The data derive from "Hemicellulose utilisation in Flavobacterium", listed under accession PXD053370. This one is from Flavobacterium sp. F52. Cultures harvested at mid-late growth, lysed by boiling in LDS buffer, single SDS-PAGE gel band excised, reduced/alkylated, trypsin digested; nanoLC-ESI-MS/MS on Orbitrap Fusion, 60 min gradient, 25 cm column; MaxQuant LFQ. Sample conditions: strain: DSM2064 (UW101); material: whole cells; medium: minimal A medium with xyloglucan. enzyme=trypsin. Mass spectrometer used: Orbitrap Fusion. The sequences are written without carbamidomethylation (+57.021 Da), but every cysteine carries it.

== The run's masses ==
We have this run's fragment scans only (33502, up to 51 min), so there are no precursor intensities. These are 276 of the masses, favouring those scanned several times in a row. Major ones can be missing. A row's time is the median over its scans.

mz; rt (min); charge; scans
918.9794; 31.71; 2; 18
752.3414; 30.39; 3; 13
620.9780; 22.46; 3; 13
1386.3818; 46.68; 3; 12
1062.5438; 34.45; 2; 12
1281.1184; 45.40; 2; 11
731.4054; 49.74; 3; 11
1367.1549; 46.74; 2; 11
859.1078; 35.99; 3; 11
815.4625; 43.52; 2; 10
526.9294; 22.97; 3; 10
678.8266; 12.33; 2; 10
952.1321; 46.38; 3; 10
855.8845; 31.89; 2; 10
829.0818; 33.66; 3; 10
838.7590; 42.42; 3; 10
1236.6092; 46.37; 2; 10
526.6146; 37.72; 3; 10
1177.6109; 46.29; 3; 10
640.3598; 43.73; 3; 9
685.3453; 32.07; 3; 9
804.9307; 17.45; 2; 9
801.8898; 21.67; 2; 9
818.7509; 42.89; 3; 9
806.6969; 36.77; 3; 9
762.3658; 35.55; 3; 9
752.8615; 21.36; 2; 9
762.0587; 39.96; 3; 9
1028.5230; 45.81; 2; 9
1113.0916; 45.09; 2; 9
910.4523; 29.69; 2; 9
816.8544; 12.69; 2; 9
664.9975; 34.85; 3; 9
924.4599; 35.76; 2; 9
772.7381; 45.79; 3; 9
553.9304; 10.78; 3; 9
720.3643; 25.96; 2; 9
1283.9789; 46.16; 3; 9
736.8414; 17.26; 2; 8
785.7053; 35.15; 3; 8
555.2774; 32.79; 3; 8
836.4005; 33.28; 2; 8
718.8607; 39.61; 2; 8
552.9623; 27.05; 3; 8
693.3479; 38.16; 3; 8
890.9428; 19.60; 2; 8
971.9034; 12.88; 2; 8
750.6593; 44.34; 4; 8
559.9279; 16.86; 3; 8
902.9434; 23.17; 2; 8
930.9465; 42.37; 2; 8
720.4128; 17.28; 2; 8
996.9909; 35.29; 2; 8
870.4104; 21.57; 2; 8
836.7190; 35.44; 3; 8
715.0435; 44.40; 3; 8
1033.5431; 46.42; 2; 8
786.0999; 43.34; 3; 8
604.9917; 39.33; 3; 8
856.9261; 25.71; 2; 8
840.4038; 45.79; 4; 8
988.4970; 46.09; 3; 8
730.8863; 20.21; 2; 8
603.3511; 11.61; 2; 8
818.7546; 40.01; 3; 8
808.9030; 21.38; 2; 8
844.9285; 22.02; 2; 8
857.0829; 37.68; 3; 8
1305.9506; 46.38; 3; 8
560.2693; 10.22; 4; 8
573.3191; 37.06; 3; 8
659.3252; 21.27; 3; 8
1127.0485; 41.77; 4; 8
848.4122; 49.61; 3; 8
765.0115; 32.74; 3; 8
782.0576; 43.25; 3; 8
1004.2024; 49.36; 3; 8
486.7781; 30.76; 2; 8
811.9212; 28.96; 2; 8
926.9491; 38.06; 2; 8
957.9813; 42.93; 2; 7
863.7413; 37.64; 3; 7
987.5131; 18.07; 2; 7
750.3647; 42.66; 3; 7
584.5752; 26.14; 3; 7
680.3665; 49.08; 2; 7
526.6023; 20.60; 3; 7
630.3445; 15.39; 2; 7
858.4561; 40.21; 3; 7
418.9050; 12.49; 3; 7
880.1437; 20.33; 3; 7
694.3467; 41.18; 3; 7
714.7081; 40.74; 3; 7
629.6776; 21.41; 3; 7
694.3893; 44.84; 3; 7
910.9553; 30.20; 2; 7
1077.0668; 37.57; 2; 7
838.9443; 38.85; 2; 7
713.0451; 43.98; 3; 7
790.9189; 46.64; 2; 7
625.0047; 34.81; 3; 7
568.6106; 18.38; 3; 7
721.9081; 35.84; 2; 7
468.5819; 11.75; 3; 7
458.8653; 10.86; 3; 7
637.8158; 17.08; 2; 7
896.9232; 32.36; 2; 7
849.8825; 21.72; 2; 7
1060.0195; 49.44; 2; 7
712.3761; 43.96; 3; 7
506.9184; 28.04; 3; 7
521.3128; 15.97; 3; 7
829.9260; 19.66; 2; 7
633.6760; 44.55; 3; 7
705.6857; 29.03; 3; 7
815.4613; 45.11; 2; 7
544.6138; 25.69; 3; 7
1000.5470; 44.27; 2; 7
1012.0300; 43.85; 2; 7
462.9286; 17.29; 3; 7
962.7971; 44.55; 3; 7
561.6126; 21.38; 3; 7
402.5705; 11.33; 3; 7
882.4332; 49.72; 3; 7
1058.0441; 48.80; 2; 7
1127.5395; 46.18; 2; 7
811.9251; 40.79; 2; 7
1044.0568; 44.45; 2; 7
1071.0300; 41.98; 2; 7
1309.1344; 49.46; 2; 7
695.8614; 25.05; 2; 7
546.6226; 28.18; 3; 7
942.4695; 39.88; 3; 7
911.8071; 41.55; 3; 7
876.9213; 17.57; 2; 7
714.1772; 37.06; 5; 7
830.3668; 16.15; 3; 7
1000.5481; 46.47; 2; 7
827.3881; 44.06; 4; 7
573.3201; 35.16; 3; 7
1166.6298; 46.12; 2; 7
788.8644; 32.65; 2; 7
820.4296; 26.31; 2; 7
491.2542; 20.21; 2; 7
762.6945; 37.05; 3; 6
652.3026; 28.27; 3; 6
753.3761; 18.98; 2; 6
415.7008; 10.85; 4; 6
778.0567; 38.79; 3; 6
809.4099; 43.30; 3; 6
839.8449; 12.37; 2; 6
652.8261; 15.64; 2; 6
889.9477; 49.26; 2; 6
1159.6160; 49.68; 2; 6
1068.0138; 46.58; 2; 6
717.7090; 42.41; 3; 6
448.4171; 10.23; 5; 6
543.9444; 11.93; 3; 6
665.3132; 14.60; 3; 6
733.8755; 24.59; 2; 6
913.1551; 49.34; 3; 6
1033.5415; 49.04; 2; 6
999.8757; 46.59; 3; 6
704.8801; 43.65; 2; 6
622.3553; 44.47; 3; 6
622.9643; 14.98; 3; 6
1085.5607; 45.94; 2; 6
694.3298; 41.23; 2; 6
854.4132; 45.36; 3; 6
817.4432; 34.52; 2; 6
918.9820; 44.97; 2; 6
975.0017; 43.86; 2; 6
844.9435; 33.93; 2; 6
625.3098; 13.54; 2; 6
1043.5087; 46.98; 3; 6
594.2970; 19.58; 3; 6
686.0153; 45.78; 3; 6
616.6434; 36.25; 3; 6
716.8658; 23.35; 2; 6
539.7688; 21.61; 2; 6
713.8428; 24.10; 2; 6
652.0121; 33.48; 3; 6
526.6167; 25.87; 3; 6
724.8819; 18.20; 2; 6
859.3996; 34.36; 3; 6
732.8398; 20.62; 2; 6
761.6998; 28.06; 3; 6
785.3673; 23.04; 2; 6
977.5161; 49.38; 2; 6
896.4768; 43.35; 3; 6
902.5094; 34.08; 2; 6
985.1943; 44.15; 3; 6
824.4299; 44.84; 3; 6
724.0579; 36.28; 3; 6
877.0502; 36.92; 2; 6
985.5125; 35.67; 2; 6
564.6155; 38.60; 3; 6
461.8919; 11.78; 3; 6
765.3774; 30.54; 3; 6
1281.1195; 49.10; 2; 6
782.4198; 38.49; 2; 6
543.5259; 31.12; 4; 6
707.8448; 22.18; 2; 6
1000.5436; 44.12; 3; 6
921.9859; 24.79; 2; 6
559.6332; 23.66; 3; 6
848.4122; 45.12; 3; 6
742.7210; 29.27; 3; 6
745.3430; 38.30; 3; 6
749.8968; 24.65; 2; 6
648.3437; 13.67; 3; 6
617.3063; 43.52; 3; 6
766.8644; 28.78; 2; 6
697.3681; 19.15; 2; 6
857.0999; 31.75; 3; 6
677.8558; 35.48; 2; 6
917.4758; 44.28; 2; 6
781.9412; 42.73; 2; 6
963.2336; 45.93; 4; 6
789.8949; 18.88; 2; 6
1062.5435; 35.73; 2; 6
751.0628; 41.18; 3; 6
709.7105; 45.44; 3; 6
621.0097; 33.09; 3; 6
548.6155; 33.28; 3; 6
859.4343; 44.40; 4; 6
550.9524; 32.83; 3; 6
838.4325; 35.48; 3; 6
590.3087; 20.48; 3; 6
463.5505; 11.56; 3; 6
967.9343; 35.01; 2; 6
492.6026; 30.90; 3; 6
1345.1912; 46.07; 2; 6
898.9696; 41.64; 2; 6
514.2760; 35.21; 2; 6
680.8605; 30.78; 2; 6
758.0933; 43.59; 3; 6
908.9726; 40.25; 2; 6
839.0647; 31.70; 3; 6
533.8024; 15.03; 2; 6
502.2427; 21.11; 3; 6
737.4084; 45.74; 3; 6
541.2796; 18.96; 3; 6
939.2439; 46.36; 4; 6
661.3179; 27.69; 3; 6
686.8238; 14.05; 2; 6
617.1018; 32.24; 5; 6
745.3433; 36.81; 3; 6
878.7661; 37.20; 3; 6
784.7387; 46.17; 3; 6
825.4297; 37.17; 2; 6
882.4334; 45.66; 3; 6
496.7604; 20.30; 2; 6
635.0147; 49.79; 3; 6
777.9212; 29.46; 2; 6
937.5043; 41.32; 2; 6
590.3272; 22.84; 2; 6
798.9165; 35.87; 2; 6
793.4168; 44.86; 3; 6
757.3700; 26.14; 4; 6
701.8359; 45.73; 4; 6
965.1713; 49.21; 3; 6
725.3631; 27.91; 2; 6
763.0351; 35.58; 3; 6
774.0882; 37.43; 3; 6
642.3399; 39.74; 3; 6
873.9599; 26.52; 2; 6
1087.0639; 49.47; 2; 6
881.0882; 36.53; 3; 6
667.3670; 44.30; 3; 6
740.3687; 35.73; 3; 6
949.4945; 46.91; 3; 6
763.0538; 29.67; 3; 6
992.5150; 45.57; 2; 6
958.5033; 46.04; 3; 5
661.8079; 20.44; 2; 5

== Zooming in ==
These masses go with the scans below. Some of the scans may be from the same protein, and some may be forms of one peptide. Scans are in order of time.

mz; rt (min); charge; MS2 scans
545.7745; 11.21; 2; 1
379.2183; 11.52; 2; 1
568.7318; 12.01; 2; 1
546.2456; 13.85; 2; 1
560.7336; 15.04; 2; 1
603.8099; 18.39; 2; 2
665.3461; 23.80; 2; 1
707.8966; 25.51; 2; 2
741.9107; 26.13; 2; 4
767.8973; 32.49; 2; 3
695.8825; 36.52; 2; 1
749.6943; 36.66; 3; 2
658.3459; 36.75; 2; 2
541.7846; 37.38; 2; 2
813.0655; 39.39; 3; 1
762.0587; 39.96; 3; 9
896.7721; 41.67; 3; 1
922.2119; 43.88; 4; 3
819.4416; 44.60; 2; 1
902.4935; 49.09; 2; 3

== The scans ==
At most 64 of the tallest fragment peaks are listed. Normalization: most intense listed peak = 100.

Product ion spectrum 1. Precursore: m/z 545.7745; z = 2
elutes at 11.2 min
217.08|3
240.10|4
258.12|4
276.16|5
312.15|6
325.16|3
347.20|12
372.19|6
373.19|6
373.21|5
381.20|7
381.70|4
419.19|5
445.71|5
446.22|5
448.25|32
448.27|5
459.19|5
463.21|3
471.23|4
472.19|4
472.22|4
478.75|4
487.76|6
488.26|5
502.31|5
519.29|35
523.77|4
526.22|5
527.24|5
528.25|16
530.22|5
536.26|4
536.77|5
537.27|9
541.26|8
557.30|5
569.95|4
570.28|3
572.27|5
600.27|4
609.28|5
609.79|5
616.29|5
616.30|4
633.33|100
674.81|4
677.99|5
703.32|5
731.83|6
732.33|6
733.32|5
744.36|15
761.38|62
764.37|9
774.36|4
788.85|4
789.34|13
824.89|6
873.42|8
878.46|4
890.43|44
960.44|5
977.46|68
Matched peaks:
y3 +ATR 347.20
y4 +T 448.25
y5 +A 519.29
y6 +N 633.33
y7 +Q 761.38
y7++ 381.20
y8 +E 890.43
y8++ 445.71
y9 +S 977.46
b5 572.27
b7 +AT 744.36
y6-NH3 616.30
y7-H2O++ 372.19
y9-NH3 960.44
b3-H2O 312.15
precursor-H2O++ 536.77
y8++ 13C 446.22
First choice: ISEQNATATR
Chance of being right: 99%
Also possible: none close

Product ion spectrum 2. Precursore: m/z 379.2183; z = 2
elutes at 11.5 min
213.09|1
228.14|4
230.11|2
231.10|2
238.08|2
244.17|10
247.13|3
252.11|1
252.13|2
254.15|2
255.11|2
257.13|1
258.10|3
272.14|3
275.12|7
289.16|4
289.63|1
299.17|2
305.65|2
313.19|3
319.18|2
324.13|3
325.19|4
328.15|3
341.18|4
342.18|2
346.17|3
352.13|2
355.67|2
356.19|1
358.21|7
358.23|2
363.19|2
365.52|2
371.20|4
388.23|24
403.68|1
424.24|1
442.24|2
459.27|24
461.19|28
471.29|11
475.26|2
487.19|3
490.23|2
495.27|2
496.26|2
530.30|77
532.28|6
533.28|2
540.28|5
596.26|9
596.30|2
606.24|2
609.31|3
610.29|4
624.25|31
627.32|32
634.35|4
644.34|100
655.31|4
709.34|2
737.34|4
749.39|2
Matched peaks:
y2 +NR 289.16
y3 +V 388.23
y4 +A 459.27
y5 +A 530.30
y6 +N 644.34
b2 +IN 228.14
b3 +A 299.17
y2-NH3 272.14
y3-NH3 371.20
y4-NH3 442.24
y6-NH3 627.32
NAA internal 257.13
NAAV internal 356.19
First choice: INAAVNR
Chance of being right: 98%
Also possible: none close
Source protein: Deoxyribonuclease NucA/NucB domain-containing protein (EJB19_15035, A0AA94JNM0, Flavobacterium columnare)

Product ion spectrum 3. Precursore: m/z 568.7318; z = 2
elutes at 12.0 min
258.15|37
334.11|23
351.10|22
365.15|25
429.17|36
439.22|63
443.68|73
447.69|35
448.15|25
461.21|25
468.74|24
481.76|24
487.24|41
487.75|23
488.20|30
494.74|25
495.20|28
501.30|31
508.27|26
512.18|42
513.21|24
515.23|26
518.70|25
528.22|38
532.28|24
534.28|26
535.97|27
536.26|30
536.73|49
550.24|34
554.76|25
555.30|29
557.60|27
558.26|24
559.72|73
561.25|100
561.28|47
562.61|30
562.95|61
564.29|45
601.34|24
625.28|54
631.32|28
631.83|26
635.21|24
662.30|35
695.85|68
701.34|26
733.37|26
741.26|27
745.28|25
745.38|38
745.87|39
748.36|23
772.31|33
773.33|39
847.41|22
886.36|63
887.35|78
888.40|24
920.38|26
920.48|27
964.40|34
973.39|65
Matched peaks:
y3 +YKE 439.22
y5 +GE 625.28
y6 +M[+15.9949] 772.31
y7 +N 886.36
y7++ 443.68
y8 +S 973.39
b3 +YSN 365.15
b4 +M[+15.9949] 512.18
b8++ 495.20
y2-H2O 258.15
y4-H2O 550.24
precursor-CH4SO++ 536.73
precursor-H2O++ 559.72
M[+15.9949]GE internal 334.11
NM[+15.9949]GE internal 448.15
First choice: YSNM[+15.9949]GEYKE
Chance of being right: 99%
Also possible: none close

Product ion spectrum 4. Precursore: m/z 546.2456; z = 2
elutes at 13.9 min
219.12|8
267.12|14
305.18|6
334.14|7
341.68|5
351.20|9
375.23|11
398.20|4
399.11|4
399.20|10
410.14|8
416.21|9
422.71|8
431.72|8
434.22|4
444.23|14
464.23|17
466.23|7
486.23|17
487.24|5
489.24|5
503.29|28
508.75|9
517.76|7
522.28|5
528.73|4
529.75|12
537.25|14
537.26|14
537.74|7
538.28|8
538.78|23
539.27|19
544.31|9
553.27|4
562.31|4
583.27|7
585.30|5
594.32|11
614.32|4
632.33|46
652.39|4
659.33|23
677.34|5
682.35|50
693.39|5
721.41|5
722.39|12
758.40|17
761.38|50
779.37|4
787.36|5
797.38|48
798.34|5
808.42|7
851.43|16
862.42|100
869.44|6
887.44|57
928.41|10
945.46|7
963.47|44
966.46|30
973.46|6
Matched peaks:
y3 +HDK 399.20
y4 +S 486.23
y5 +V 585.30
y6 +P 682.35
y6++ 341.68
y7 +D 797.38
y8 +M 928.41
b3 +YMD 410.14
y7-H2O 779.37
a2 267.12
precursor-NH3++ 537.74
First choice: YMDPVSHDK
Chance of being right: 99%
Also possible: none close
Source protein: Prephenate dehydrogenase (BB050_02010, A0AAC9GIB6, Flavobacterium anhuiense)

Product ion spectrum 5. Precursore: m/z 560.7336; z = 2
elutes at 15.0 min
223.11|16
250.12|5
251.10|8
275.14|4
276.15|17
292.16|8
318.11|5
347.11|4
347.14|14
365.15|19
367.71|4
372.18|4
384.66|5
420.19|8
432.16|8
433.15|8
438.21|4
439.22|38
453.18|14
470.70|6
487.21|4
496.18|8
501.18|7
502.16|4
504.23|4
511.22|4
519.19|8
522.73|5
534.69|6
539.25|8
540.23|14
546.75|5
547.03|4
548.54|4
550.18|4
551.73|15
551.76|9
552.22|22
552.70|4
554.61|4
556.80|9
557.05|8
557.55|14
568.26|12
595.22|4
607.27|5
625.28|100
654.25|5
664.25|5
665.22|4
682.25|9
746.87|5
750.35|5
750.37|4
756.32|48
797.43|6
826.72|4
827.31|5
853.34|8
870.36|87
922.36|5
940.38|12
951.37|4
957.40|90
Compared with scan 3, the neutral mass is about 16.00 Da lighter. Recurring here: that scan's b3, y3 and y5. Shifted by that mass, divided by the ion's charge: that scan's b4 to 496.18, b8++ to 487.21, y6 to 756.32, y7 to 870.36, y8 to 957.40.
Matched peaks:
y2 +KE 276.15
y3 +Y 439.22
y4 +E 568.26
y5 +G 625.28
y6 +M 756.32
y7 +N 870.36
y8 +S 957.40
b2 +YS 251.10
b3 +N 365.15
b4 +M 496.18
b6 +GE 682.25
b8++ +YK 487.21
y5-H2O 607.27
y7-NH3 853.34
y8-NH3 940.38
b3-H2O 347.14
b6-H2O 664.25
b6-NH3 665.22
b7-H2O 827.31
a2 223.11
a6 654.25
precursor-H2O++ 551.73
precursor-NH3++ 552.22
YK internal 292.16
MGE internal 318.11
NMGE internal 432.16
First choice: YSNMGEYKE
Chance of being right: 99%
Also possible: none close

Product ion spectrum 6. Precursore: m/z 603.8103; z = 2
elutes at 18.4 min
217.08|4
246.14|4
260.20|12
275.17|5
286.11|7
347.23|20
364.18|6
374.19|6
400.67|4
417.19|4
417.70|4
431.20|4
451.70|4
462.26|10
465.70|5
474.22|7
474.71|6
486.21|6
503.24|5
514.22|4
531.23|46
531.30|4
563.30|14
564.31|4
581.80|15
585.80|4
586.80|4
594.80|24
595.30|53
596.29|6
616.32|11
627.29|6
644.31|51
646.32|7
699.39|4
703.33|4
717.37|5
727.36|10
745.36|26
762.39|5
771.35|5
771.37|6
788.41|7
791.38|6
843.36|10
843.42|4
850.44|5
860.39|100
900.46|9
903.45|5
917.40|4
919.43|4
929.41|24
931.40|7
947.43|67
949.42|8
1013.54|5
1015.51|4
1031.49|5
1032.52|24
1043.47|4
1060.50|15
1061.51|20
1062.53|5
Matched peaks:
y2 +LK 260.20
y3 +S 347.23
y4 +D 462.26
y5 +T 563.30
b4 531.23
b5 +I 644.31
b6 +T 745.36
b7 +D 860.39
b8 +S 947.43
b8++ 474.22
b9 +L 1060.50
y7-NH3 788.41
y9-H2O 1032.52
b4-NH3 514.22
b5-NH3 627.29
b6-H2O 727.36
b6-H2O++ 364.18
b7-NH3 843.36
b8-H2O 929.41
b8-NH3++ 465.70
b9-NH3 1043.47
a3 374.19
a4 503.24
a5 616.32
a6 717.37
a8 919.43
precursor-H2O++ 594.80
precursor-NH3++ 595.30
TD internal 217.08
ITDS internal 417.19
First choice: RMNEITDSLK
Chance of being right: 99%
Also possible: none close

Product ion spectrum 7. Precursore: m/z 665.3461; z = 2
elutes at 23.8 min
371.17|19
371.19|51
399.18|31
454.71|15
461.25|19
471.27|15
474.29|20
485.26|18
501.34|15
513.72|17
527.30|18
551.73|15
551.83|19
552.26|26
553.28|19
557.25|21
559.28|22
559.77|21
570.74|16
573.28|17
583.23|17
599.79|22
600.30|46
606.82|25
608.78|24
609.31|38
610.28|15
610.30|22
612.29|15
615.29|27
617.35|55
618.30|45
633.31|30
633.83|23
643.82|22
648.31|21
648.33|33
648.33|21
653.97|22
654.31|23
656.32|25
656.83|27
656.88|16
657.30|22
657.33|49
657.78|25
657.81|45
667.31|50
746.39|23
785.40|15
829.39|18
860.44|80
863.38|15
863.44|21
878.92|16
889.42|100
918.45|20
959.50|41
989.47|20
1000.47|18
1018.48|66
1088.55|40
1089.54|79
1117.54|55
Matched peaks:
y5 617.35
y6 +E 746.39
y7 +N 860.44
y8 +V 959.50
y9 +E 1088.55
b3 +IQE 371.19
y10-H2O++ 599.79
y10-NH3++ 600.30
precursor-NH3++ 656.83
First choice: IQEVNEVEEIK
Chance of being right: 99%
Also possible: none close

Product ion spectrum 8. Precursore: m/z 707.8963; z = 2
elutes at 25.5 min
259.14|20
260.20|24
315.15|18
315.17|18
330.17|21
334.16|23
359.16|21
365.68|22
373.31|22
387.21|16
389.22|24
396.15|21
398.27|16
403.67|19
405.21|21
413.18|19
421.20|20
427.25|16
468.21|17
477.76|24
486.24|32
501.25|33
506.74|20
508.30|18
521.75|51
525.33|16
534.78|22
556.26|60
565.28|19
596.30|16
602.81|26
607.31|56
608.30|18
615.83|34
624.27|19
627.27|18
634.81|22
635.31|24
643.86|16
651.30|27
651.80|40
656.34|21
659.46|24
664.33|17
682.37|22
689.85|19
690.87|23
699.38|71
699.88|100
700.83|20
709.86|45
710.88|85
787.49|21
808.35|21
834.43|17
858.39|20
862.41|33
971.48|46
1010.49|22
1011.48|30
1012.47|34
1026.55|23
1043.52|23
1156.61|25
Matched peaks:
y2 +IK 260.20
y7 787.49
y12++ 643.86
b3 +KGE 315.17
b8 858.39
b9 +L 971.48
b9++ 486.24
b10++ +A 521.75
precursor-NH3++ 699.38
precursor-NH3++ 13C 699.88
First choice: KGENAQETLALIK
Chance of being right: 99%
Also possible: none close

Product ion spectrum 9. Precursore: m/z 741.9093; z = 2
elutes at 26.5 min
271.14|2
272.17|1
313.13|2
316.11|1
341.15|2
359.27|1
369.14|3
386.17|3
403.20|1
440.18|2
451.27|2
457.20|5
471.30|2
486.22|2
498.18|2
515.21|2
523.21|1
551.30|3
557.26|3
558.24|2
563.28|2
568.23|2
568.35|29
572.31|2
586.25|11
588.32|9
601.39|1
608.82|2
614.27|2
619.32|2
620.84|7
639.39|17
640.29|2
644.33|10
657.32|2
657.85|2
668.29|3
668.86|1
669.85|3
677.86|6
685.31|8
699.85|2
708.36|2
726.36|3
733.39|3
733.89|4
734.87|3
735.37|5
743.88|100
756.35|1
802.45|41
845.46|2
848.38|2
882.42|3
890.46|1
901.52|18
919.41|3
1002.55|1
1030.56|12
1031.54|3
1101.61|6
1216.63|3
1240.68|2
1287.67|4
Matched peaks:
y3 +IVK 359.27
y5 +IE 601.39
y7 +ED 845.46
y9 +GQ 1030.56
y10++ +L 572.31
y11 +P 1240.68
y11++ 620.84
y12++ +N 677.86
b8 882.42
b11++ +IEI 619.32
b12++ +V 668.86
precursor-NH3++ 733.39
precursor-NH3++ 13C 733.89
First choice: KNPLGQEDIEIVK
Chance of being right: 90%
Also possible: none close

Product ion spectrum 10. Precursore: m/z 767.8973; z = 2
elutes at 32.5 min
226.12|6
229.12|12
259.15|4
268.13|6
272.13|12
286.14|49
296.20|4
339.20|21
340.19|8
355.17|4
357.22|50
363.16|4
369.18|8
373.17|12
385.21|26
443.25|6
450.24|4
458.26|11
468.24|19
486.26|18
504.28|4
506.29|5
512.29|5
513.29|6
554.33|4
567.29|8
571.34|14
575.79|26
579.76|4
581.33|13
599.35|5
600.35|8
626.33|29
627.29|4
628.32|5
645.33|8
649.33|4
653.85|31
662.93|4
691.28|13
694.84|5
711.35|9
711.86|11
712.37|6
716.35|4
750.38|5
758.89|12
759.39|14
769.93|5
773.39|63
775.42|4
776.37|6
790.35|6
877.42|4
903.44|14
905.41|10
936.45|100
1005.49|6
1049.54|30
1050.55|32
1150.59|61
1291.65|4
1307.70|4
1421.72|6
Matched peaks:
y4 512.29
y5 +N 626.33
y6 +F 773.39
y7 +Y 936.45
y8 +L 1049.54
y9 +T 1150.59
y9++ 575.79
y11++ +GV 653.85
y12 +D 1421.72
y12++ 711.35
b2 +LD 229.12
b3 +G 286.14
b4 +V 385.21
b5 +T 486.26
b6 +L 599.35
b12++ 694.84
y3-H2O 357.22
y9-NH3++ 567.29
y11-NH3++ 645.33
b3-H2O 268.13
b5-H2O 468.24
b6-H2O 581.33
b9-H2O 1005.49
a5 458.26
a6 571.34
precursor-H2O++ 758.89
precursor-NH3++ 759.39
DGVT internal 373.17
y12++ 13C 711.86
y8 13C 1050.55
First choice: LDGVTLYFNHEVK
Chance of being right: 99%
Also possible: none close

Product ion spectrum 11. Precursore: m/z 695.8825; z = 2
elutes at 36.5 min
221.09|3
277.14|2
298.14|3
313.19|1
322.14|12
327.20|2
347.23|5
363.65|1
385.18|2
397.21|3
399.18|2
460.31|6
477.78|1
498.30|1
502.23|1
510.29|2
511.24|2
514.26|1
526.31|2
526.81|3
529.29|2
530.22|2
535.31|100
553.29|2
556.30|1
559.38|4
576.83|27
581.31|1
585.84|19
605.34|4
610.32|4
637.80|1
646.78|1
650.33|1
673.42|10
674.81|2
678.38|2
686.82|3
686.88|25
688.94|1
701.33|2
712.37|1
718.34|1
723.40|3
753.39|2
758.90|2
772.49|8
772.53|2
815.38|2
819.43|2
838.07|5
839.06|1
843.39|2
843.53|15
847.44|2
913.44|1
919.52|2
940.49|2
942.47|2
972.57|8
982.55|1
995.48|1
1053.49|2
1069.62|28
Matched peaks:
y3 +LSK 347.23
y4 +L 460.31
y5 +V 559.38
y6 +N 673.42
y7 +V 772.49
y8 +A 843.53
y9 +E 972.57
y10 +P 1069.62
y10++ 535.31
y11++ +T 585.84
b2 +YG 221.09
b3 +T 322.14
b7 718.34
y9-H2O++ 477.78
y10-H2O++ 526.31
y11-H2O++ 576.83
y12-H2O++ 605.34
b5-H2O 530.22
b9-H2O 913.44
precursor-H2O++ 686.88
PEA internal 298.14
VNV internal 313.19
NVL internal 327.20
PEAV internal 397.21
PEAVNV internal 610.32
First choice: YGTPEAVNVLLSK
Chance of being right: 99%
Also possible: none close

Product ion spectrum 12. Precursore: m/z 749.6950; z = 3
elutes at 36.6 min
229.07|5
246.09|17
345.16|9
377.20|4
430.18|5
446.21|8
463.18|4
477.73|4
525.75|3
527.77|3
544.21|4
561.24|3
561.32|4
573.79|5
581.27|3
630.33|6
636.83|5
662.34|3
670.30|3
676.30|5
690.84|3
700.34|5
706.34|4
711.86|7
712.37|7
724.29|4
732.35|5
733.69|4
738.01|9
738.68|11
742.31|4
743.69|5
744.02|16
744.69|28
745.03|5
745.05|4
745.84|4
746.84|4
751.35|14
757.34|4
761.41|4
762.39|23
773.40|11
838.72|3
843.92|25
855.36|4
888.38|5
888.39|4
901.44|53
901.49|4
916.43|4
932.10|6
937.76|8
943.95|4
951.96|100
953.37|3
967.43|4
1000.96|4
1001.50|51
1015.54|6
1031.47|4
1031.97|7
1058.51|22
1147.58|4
Matched peaks:
y3 +TEK 377.20
y5 +AI 561.32
y7 +PD 773.40
y8 +K 901.49
y9 +N 1015.54
y10++ +M 573.79
y11++ +L 630.33
y12++ +Y 711.86
y13++ +T 762.39
y14++ +Y 843.92
y15++ +D 901.44
y16++ +T 951.96
y17++ +V 1001.50
y18++ +N 1058.51
b2 +MN 246.09
b3 +V 345.16
b4 +T 446.21
b5 +D 561.24
b6 +Y 724.29
b2-NH3 229.07
b5-NH3 544.21
precursor-H2O+++ 743.69
precursor-NH3+++ 744.02
y12++ 13C 712.37
First choice: MNVTDYTYLMNKPDAITEK
Chance of being right: 99%
Also possible: none close

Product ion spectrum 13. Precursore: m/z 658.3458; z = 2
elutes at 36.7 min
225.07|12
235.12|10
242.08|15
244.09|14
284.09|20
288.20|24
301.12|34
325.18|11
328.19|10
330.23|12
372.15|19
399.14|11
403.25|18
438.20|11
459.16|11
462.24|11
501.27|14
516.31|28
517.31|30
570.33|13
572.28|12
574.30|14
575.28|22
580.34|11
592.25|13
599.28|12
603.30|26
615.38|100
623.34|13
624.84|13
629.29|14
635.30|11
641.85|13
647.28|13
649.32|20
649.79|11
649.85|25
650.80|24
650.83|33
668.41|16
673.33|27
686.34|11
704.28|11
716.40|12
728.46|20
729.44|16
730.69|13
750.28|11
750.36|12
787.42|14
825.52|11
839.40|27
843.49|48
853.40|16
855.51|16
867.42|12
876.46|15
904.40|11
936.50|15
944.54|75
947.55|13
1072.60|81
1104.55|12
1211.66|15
Matched peaks:
y2 +LR 288.20
y4 +LD 516.31
y5 +V 615.38
y6 +L 728.46
y7 +D 843.49
y8 +T 944.54
y10 +GA 1072.60
b2 +NE 244.09
b3 +G 301.12
b4 +A 372.15
b3-NH3 284.09
precursor-NH3++ 649.85
First choice: NEGATDLVLDLR
Chance of being right: 99%
Also possible: none close

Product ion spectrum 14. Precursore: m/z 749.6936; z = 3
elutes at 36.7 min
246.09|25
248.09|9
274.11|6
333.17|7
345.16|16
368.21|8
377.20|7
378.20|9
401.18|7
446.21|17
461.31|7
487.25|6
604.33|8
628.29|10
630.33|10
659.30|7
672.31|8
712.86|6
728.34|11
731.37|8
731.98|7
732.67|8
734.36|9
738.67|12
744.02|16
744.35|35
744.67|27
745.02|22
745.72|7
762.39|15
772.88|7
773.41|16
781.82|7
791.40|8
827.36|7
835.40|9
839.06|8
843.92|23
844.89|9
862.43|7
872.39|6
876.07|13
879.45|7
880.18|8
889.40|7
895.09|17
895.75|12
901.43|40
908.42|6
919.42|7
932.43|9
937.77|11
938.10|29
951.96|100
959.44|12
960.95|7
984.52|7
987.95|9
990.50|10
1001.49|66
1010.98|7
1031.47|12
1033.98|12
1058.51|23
Same precursor as scan 12 and at about the same time. Recurring here: scan 12's y7, y11++, y13++, y14++, y15++, y16++, y17++ and y18++.
Matched peaks:
y3 +TEK 377.20
y7 773.41
y11++ 630.33
y13++ +TY 762.39
y14++ +Y 843.92
y15++ +D 901.43
y16++ +T 951.96
y17++ +V 1001.49
y18++ +N 1058.51
b2 +MN 246.09
b3 +V 345.16
b4 +T 446.21
y7-H2O++ 378.20
y14-NH3++ 835.40
precursor-NH3+++ 744.02
First choice: MNVTDYTYLMNKPDAITEK
Chance of being right: 99%
Also possible: none close

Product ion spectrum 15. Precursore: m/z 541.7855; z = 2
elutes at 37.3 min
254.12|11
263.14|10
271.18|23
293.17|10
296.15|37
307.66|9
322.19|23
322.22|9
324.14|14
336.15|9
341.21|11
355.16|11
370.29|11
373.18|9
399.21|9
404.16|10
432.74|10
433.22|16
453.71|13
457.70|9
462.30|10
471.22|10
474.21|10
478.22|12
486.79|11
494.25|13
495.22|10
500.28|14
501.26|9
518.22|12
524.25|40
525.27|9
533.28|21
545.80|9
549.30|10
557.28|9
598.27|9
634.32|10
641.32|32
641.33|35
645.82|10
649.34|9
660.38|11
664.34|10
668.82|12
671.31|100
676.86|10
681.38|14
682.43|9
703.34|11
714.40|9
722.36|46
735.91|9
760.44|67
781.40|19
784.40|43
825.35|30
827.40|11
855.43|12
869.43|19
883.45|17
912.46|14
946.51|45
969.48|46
Matched peaks:
y2 +FR 322.19
y4 +SD 524.25
y5 +F 671.31
y5++ 336.15
y6 +I 784.40
y7 +A 855.43
y8 +G 912.46
y9 +G 969.48
precursor-NH3++ 533.28
First choice: LGGAIFSDFR
Chance of being right: 99%
Also possible: none close
Source protein: PF14066 family protein (BB050_03741, A0AAC9GJP0, Flavobacterium anhuiense)

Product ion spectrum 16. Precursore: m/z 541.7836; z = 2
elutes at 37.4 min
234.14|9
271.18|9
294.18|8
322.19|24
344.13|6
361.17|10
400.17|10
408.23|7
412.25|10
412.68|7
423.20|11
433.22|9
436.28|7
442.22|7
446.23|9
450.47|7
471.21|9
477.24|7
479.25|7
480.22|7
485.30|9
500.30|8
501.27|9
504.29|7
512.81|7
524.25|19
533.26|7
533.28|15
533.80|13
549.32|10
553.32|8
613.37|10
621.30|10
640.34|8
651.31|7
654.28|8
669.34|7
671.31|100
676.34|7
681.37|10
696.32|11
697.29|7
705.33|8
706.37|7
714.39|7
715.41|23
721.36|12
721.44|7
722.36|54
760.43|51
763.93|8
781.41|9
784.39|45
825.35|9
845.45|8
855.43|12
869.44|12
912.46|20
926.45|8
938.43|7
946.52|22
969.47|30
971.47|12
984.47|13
Same precursor as scan 15 and at about the same time. Shared peaks include scan 15's y2, y4, y5, y6, y7, y8 and y9.
Matched peaks:
y2 +FR 322.19
y4 +SD 524.25
y5 +F 671.31
y6 +I 784.39
y7 +A 855.43
y8 +G 912.46
y9 +G 969.47
b5 412.25
y5-NH3 654.28
First choice: LGGAIFSDFR
Chance of being right: 99%
Also possible: none close
Source protein: PF14066 family protein (BB050_03741, A0AAC9GJP0, Flavobacterium anhuiense)

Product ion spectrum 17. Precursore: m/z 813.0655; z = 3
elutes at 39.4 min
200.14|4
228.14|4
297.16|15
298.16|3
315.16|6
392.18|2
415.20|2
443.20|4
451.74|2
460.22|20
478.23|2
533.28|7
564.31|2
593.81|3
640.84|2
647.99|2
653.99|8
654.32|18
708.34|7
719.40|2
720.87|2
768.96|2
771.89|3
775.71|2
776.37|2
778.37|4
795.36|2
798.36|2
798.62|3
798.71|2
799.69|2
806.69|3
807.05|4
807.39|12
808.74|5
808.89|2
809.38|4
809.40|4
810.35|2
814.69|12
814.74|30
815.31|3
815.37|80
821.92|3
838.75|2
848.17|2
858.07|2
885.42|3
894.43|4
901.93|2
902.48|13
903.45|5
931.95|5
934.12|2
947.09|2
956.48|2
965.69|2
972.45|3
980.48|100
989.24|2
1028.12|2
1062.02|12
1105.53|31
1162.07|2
Matched peaks:
y4 533.28
y8 902.48
y8++ 451.74
y12++ 720.87
y14++ +TT 821.92
y15++ +Y 903.45
y16++ +G 931.95
y17++ +P 980.48
y18++ +Y 1062.02
y18+++ 708.34
y19++ +S 1105.53
y20++ +L 1162.07
b2 +NL 228.14
b3 +S 315.16
b4 +Y 478.23
b7 +PGY 795.36
y15-H2O++ 894.43
b3-H2O 297.16
b4-H2O 460.22
a2 200.14
precursor-H2O+++ 807.05
precursor-NH3+++ 807.39
First choice: NLSYPGYTTYDFLPSGKPNFR
Chance of being right: 99%
Also possible: none close

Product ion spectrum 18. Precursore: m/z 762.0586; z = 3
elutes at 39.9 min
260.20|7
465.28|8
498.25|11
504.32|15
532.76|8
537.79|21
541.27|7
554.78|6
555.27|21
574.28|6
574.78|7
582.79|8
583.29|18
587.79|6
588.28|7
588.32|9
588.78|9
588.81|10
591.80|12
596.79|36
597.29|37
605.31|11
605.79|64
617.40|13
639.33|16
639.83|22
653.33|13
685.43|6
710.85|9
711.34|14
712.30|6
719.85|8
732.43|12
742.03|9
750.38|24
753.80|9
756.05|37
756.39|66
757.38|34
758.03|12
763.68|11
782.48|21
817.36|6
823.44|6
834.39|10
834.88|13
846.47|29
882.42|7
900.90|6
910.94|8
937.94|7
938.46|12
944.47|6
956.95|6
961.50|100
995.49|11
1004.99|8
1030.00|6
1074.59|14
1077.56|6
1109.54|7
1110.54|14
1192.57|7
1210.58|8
Matched peaks: none made
First choice: unidentified
Some peaks fit a peptide that may have been co-isolated: IITHPNFNGNTLDNDIMLIK (3+), giving y2 260.20, b4 465.28, y4 504.32, y5 617.40, y6 732.43, b7 823.44, y7 846.47, y8 961.50, y9 1074.59

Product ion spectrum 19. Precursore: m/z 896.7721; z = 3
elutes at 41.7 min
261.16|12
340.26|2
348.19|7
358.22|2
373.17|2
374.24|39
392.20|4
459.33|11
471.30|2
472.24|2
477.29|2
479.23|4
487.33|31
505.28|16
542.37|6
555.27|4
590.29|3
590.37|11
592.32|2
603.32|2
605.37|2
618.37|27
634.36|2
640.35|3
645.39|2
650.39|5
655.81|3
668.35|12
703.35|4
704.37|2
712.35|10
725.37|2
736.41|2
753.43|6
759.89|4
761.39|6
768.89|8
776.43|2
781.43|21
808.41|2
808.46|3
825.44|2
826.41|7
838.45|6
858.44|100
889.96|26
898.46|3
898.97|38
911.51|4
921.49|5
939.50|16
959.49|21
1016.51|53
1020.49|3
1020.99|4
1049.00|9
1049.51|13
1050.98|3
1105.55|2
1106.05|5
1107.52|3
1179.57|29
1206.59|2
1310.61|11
Matched peaks:
y18++ 1020.49
y19++ +G 1049.00
y20++ +I 1105.55
y22++ +AM 1206.59
b3 +LYA 348.19
b4 +M 479.23
b5 +I 592.32
y18++ 13C 1020.99
y19++ 13C 1049.51
y20++ 13C 1106.05
First choice: LYAMIGPEGEQHWAIADFTSINPK
Chance of being right: 90%
Also possible: none close

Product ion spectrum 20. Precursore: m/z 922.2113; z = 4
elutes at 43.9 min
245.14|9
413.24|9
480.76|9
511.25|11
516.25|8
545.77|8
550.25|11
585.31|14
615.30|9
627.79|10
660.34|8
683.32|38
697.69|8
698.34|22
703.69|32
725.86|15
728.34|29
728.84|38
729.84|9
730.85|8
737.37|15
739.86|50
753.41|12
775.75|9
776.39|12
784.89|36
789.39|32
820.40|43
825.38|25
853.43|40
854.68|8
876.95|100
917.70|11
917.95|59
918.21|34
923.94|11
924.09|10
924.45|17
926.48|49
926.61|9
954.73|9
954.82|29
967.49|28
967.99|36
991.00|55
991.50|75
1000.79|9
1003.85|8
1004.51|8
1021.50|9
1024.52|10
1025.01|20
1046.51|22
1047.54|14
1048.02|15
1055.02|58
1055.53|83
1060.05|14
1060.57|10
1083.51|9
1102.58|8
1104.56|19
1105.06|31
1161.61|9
Matched peaks:
y9++ 545.77
y12++ +PMH 728.34
y13++ +L 784.89
y14++ +A 820.40
y15++ +I 876.95
y16++ +V 926.48
y17++ +E 991.00
y18++ +Q 1055.02
y18+++ 703.69
y19++ +V 1104.56
b4 550.25
b6 +QF 825.38
b8 +PV 1021.50
b8++ 511.25
b11++ +TDQ 683.32
b12++ +L 739.86
b13++ +V 789.39
b14++ +Q 853.43
b15++ +E 917.95
b16++ +V 967.49
y5-NH3 615.30
y18-NH3++ 1046.51
b12-H2O++ 730.85
precursor-H2O++++ 917.70
EVIA internal 413.24
y12++ 13C 728.84
b16++ 13C 967.99
y17++ 13C 991.50
y18++ 13C 1055.53
y19++ 13C 1105.06
First choice: YKEEQFPVTDQLVQEVIALPMHTELDDEQIK
Chance of being right: 90%
Also possible: none close

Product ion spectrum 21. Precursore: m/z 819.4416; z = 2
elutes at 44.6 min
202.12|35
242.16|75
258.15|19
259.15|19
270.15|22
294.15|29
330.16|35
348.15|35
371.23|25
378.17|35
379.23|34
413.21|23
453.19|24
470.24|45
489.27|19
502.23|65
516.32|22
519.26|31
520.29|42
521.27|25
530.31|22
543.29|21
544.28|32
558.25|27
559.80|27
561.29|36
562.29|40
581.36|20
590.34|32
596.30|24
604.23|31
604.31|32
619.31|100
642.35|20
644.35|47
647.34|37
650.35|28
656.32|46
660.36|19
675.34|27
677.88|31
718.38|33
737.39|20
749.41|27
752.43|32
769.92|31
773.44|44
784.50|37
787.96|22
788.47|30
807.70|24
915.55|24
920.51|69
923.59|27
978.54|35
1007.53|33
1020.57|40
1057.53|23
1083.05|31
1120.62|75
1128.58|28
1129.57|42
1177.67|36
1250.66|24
Matched peaks:
y5 561.29
y6 +V 660.36
y7 +L 773.44
y8 +F 920.51
y10 +TV 1120.62
y14++ 769.92
b6 619.31
b7 +V 718.38
b9 +FL 978.54
y6-H2O 642.35
AFE internal 348.15
FET internal 378.17
First choice: VAAFETVFLVVADEK
Chance of being right: 99%
Also possible: none close

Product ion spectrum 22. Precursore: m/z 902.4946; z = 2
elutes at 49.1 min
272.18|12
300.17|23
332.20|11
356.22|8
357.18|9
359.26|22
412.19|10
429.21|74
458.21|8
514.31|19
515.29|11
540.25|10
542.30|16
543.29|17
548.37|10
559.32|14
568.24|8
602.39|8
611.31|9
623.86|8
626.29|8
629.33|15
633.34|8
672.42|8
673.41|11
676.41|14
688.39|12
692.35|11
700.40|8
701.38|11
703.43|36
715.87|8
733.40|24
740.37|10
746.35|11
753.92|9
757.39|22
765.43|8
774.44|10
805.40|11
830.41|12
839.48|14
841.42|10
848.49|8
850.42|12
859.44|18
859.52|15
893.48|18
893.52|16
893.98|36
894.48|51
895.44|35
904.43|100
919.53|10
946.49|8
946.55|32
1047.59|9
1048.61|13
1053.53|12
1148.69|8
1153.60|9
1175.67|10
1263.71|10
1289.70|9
Matched peaks:
y3 +LVK 359.26
y6 +GSV 602.39
y7 +T 703.43
y9 +GV 859.52
y10 +S 946.55
y11 +T 1047.59
y12 +Q 1175.67
y14++ +LS 688.39
b2 +WL 300.17
b3 +E 429.21
b4 +L 542.30
b5 +S 629.33
b6 +Q 757.39
y11-H2O++ 515.29
b5-H2O 611.31
b6-NH3 740.37
b7-NH3 841.42
a2 272.18
precursor-H2O++ 893.48
precursor-NH3++ 893.98
LEL internal 356.22
precursor-NH3++ 13C 894.48
First choice: WLELSQTSGVTGSVLVK
Chance of being right: 99%
Also possible: none close

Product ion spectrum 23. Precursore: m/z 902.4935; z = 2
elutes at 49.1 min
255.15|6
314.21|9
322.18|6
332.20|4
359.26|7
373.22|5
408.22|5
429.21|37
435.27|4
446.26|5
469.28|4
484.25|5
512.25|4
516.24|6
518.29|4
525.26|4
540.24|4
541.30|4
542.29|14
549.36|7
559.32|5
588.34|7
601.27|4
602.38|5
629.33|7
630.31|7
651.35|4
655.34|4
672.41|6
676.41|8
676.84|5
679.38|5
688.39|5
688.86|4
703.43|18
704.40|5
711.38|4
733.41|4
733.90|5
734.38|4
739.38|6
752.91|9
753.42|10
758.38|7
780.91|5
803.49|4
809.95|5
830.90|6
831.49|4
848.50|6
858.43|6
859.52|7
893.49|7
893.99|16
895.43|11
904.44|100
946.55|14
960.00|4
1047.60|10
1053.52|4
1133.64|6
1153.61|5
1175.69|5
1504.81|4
Same precursor as scan 22 and at about the same time. Recurring here: that scan's b5, y3, y6, y7, y9, y10, y11 and y14++.
Matched peaks:
y3 +LVK 359.26
y6 +GSV 602.38
y7 +T 703.43
y9 +GV 859.52
y10 +S 946.55
y11 +T 1047.60
y12++ +Q 588.34
y14++ +LS 688.39
y15 +E 1504.81
y15++ 752.91
b3 +WLE 429.21
b4 +L 542.29
b5 +S 629.33
b7 +QT 858.43
y14-H2O++ 679.38
b6-H2O 739.38
precursor-H2O++ 893.49
precursor-NH3++ 893.99
First choice: WLELSQTSGVTGSVLVK
Chance of being right: 99%
Also possible: none close

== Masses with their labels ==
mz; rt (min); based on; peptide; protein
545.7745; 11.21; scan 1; ISEQNATATR; -
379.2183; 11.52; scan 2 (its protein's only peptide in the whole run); INAAVNR; Deoxyribonuclease NucA/NucB domain-containing protein (A0AA94JNM0) (rests on one peptide)
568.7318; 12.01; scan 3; YSNM[+15.9949]GEYKE; -
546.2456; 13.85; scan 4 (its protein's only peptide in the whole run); YMDPVSHDK; Prephenate dehydrogenase (A0AAC9GIB6) (rests on one peptide)
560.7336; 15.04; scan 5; YSNMGEYKE; -
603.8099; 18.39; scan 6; RMNEITDSLK; -
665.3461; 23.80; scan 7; IQEVNEVEEIK; -
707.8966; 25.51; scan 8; KGENAQETLALIK; -
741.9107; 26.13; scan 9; KNPLGQEDIEIVK; -
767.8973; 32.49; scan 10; LDGVTLYFNHEVK; -
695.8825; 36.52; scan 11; YGTPEAVNVLLSK; -
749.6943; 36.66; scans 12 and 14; MNVTDYTYLMNKPDAITEK; -
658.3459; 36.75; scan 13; NEGATDLVLDLR; -
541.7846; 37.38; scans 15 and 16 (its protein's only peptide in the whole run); LGGAIFSDFR; PF14066 family protein (A0AAC9GJP0) (rests on one peptide)
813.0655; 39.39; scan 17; NLSYPGYTTYDFLPSGKPNFR; -
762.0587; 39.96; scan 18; not assigned; -
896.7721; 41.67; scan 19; LYAMIGPEGEQHWAIADFTSINPK; -
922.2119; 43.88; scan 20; YKEEQFPVTDQLVQEVIALPMHTELDDEQIK; -
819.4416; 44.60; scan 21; VAAFETVFLVVADEK; -
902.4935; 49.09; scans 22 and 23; WLELSQTSGVTGSVLVK; -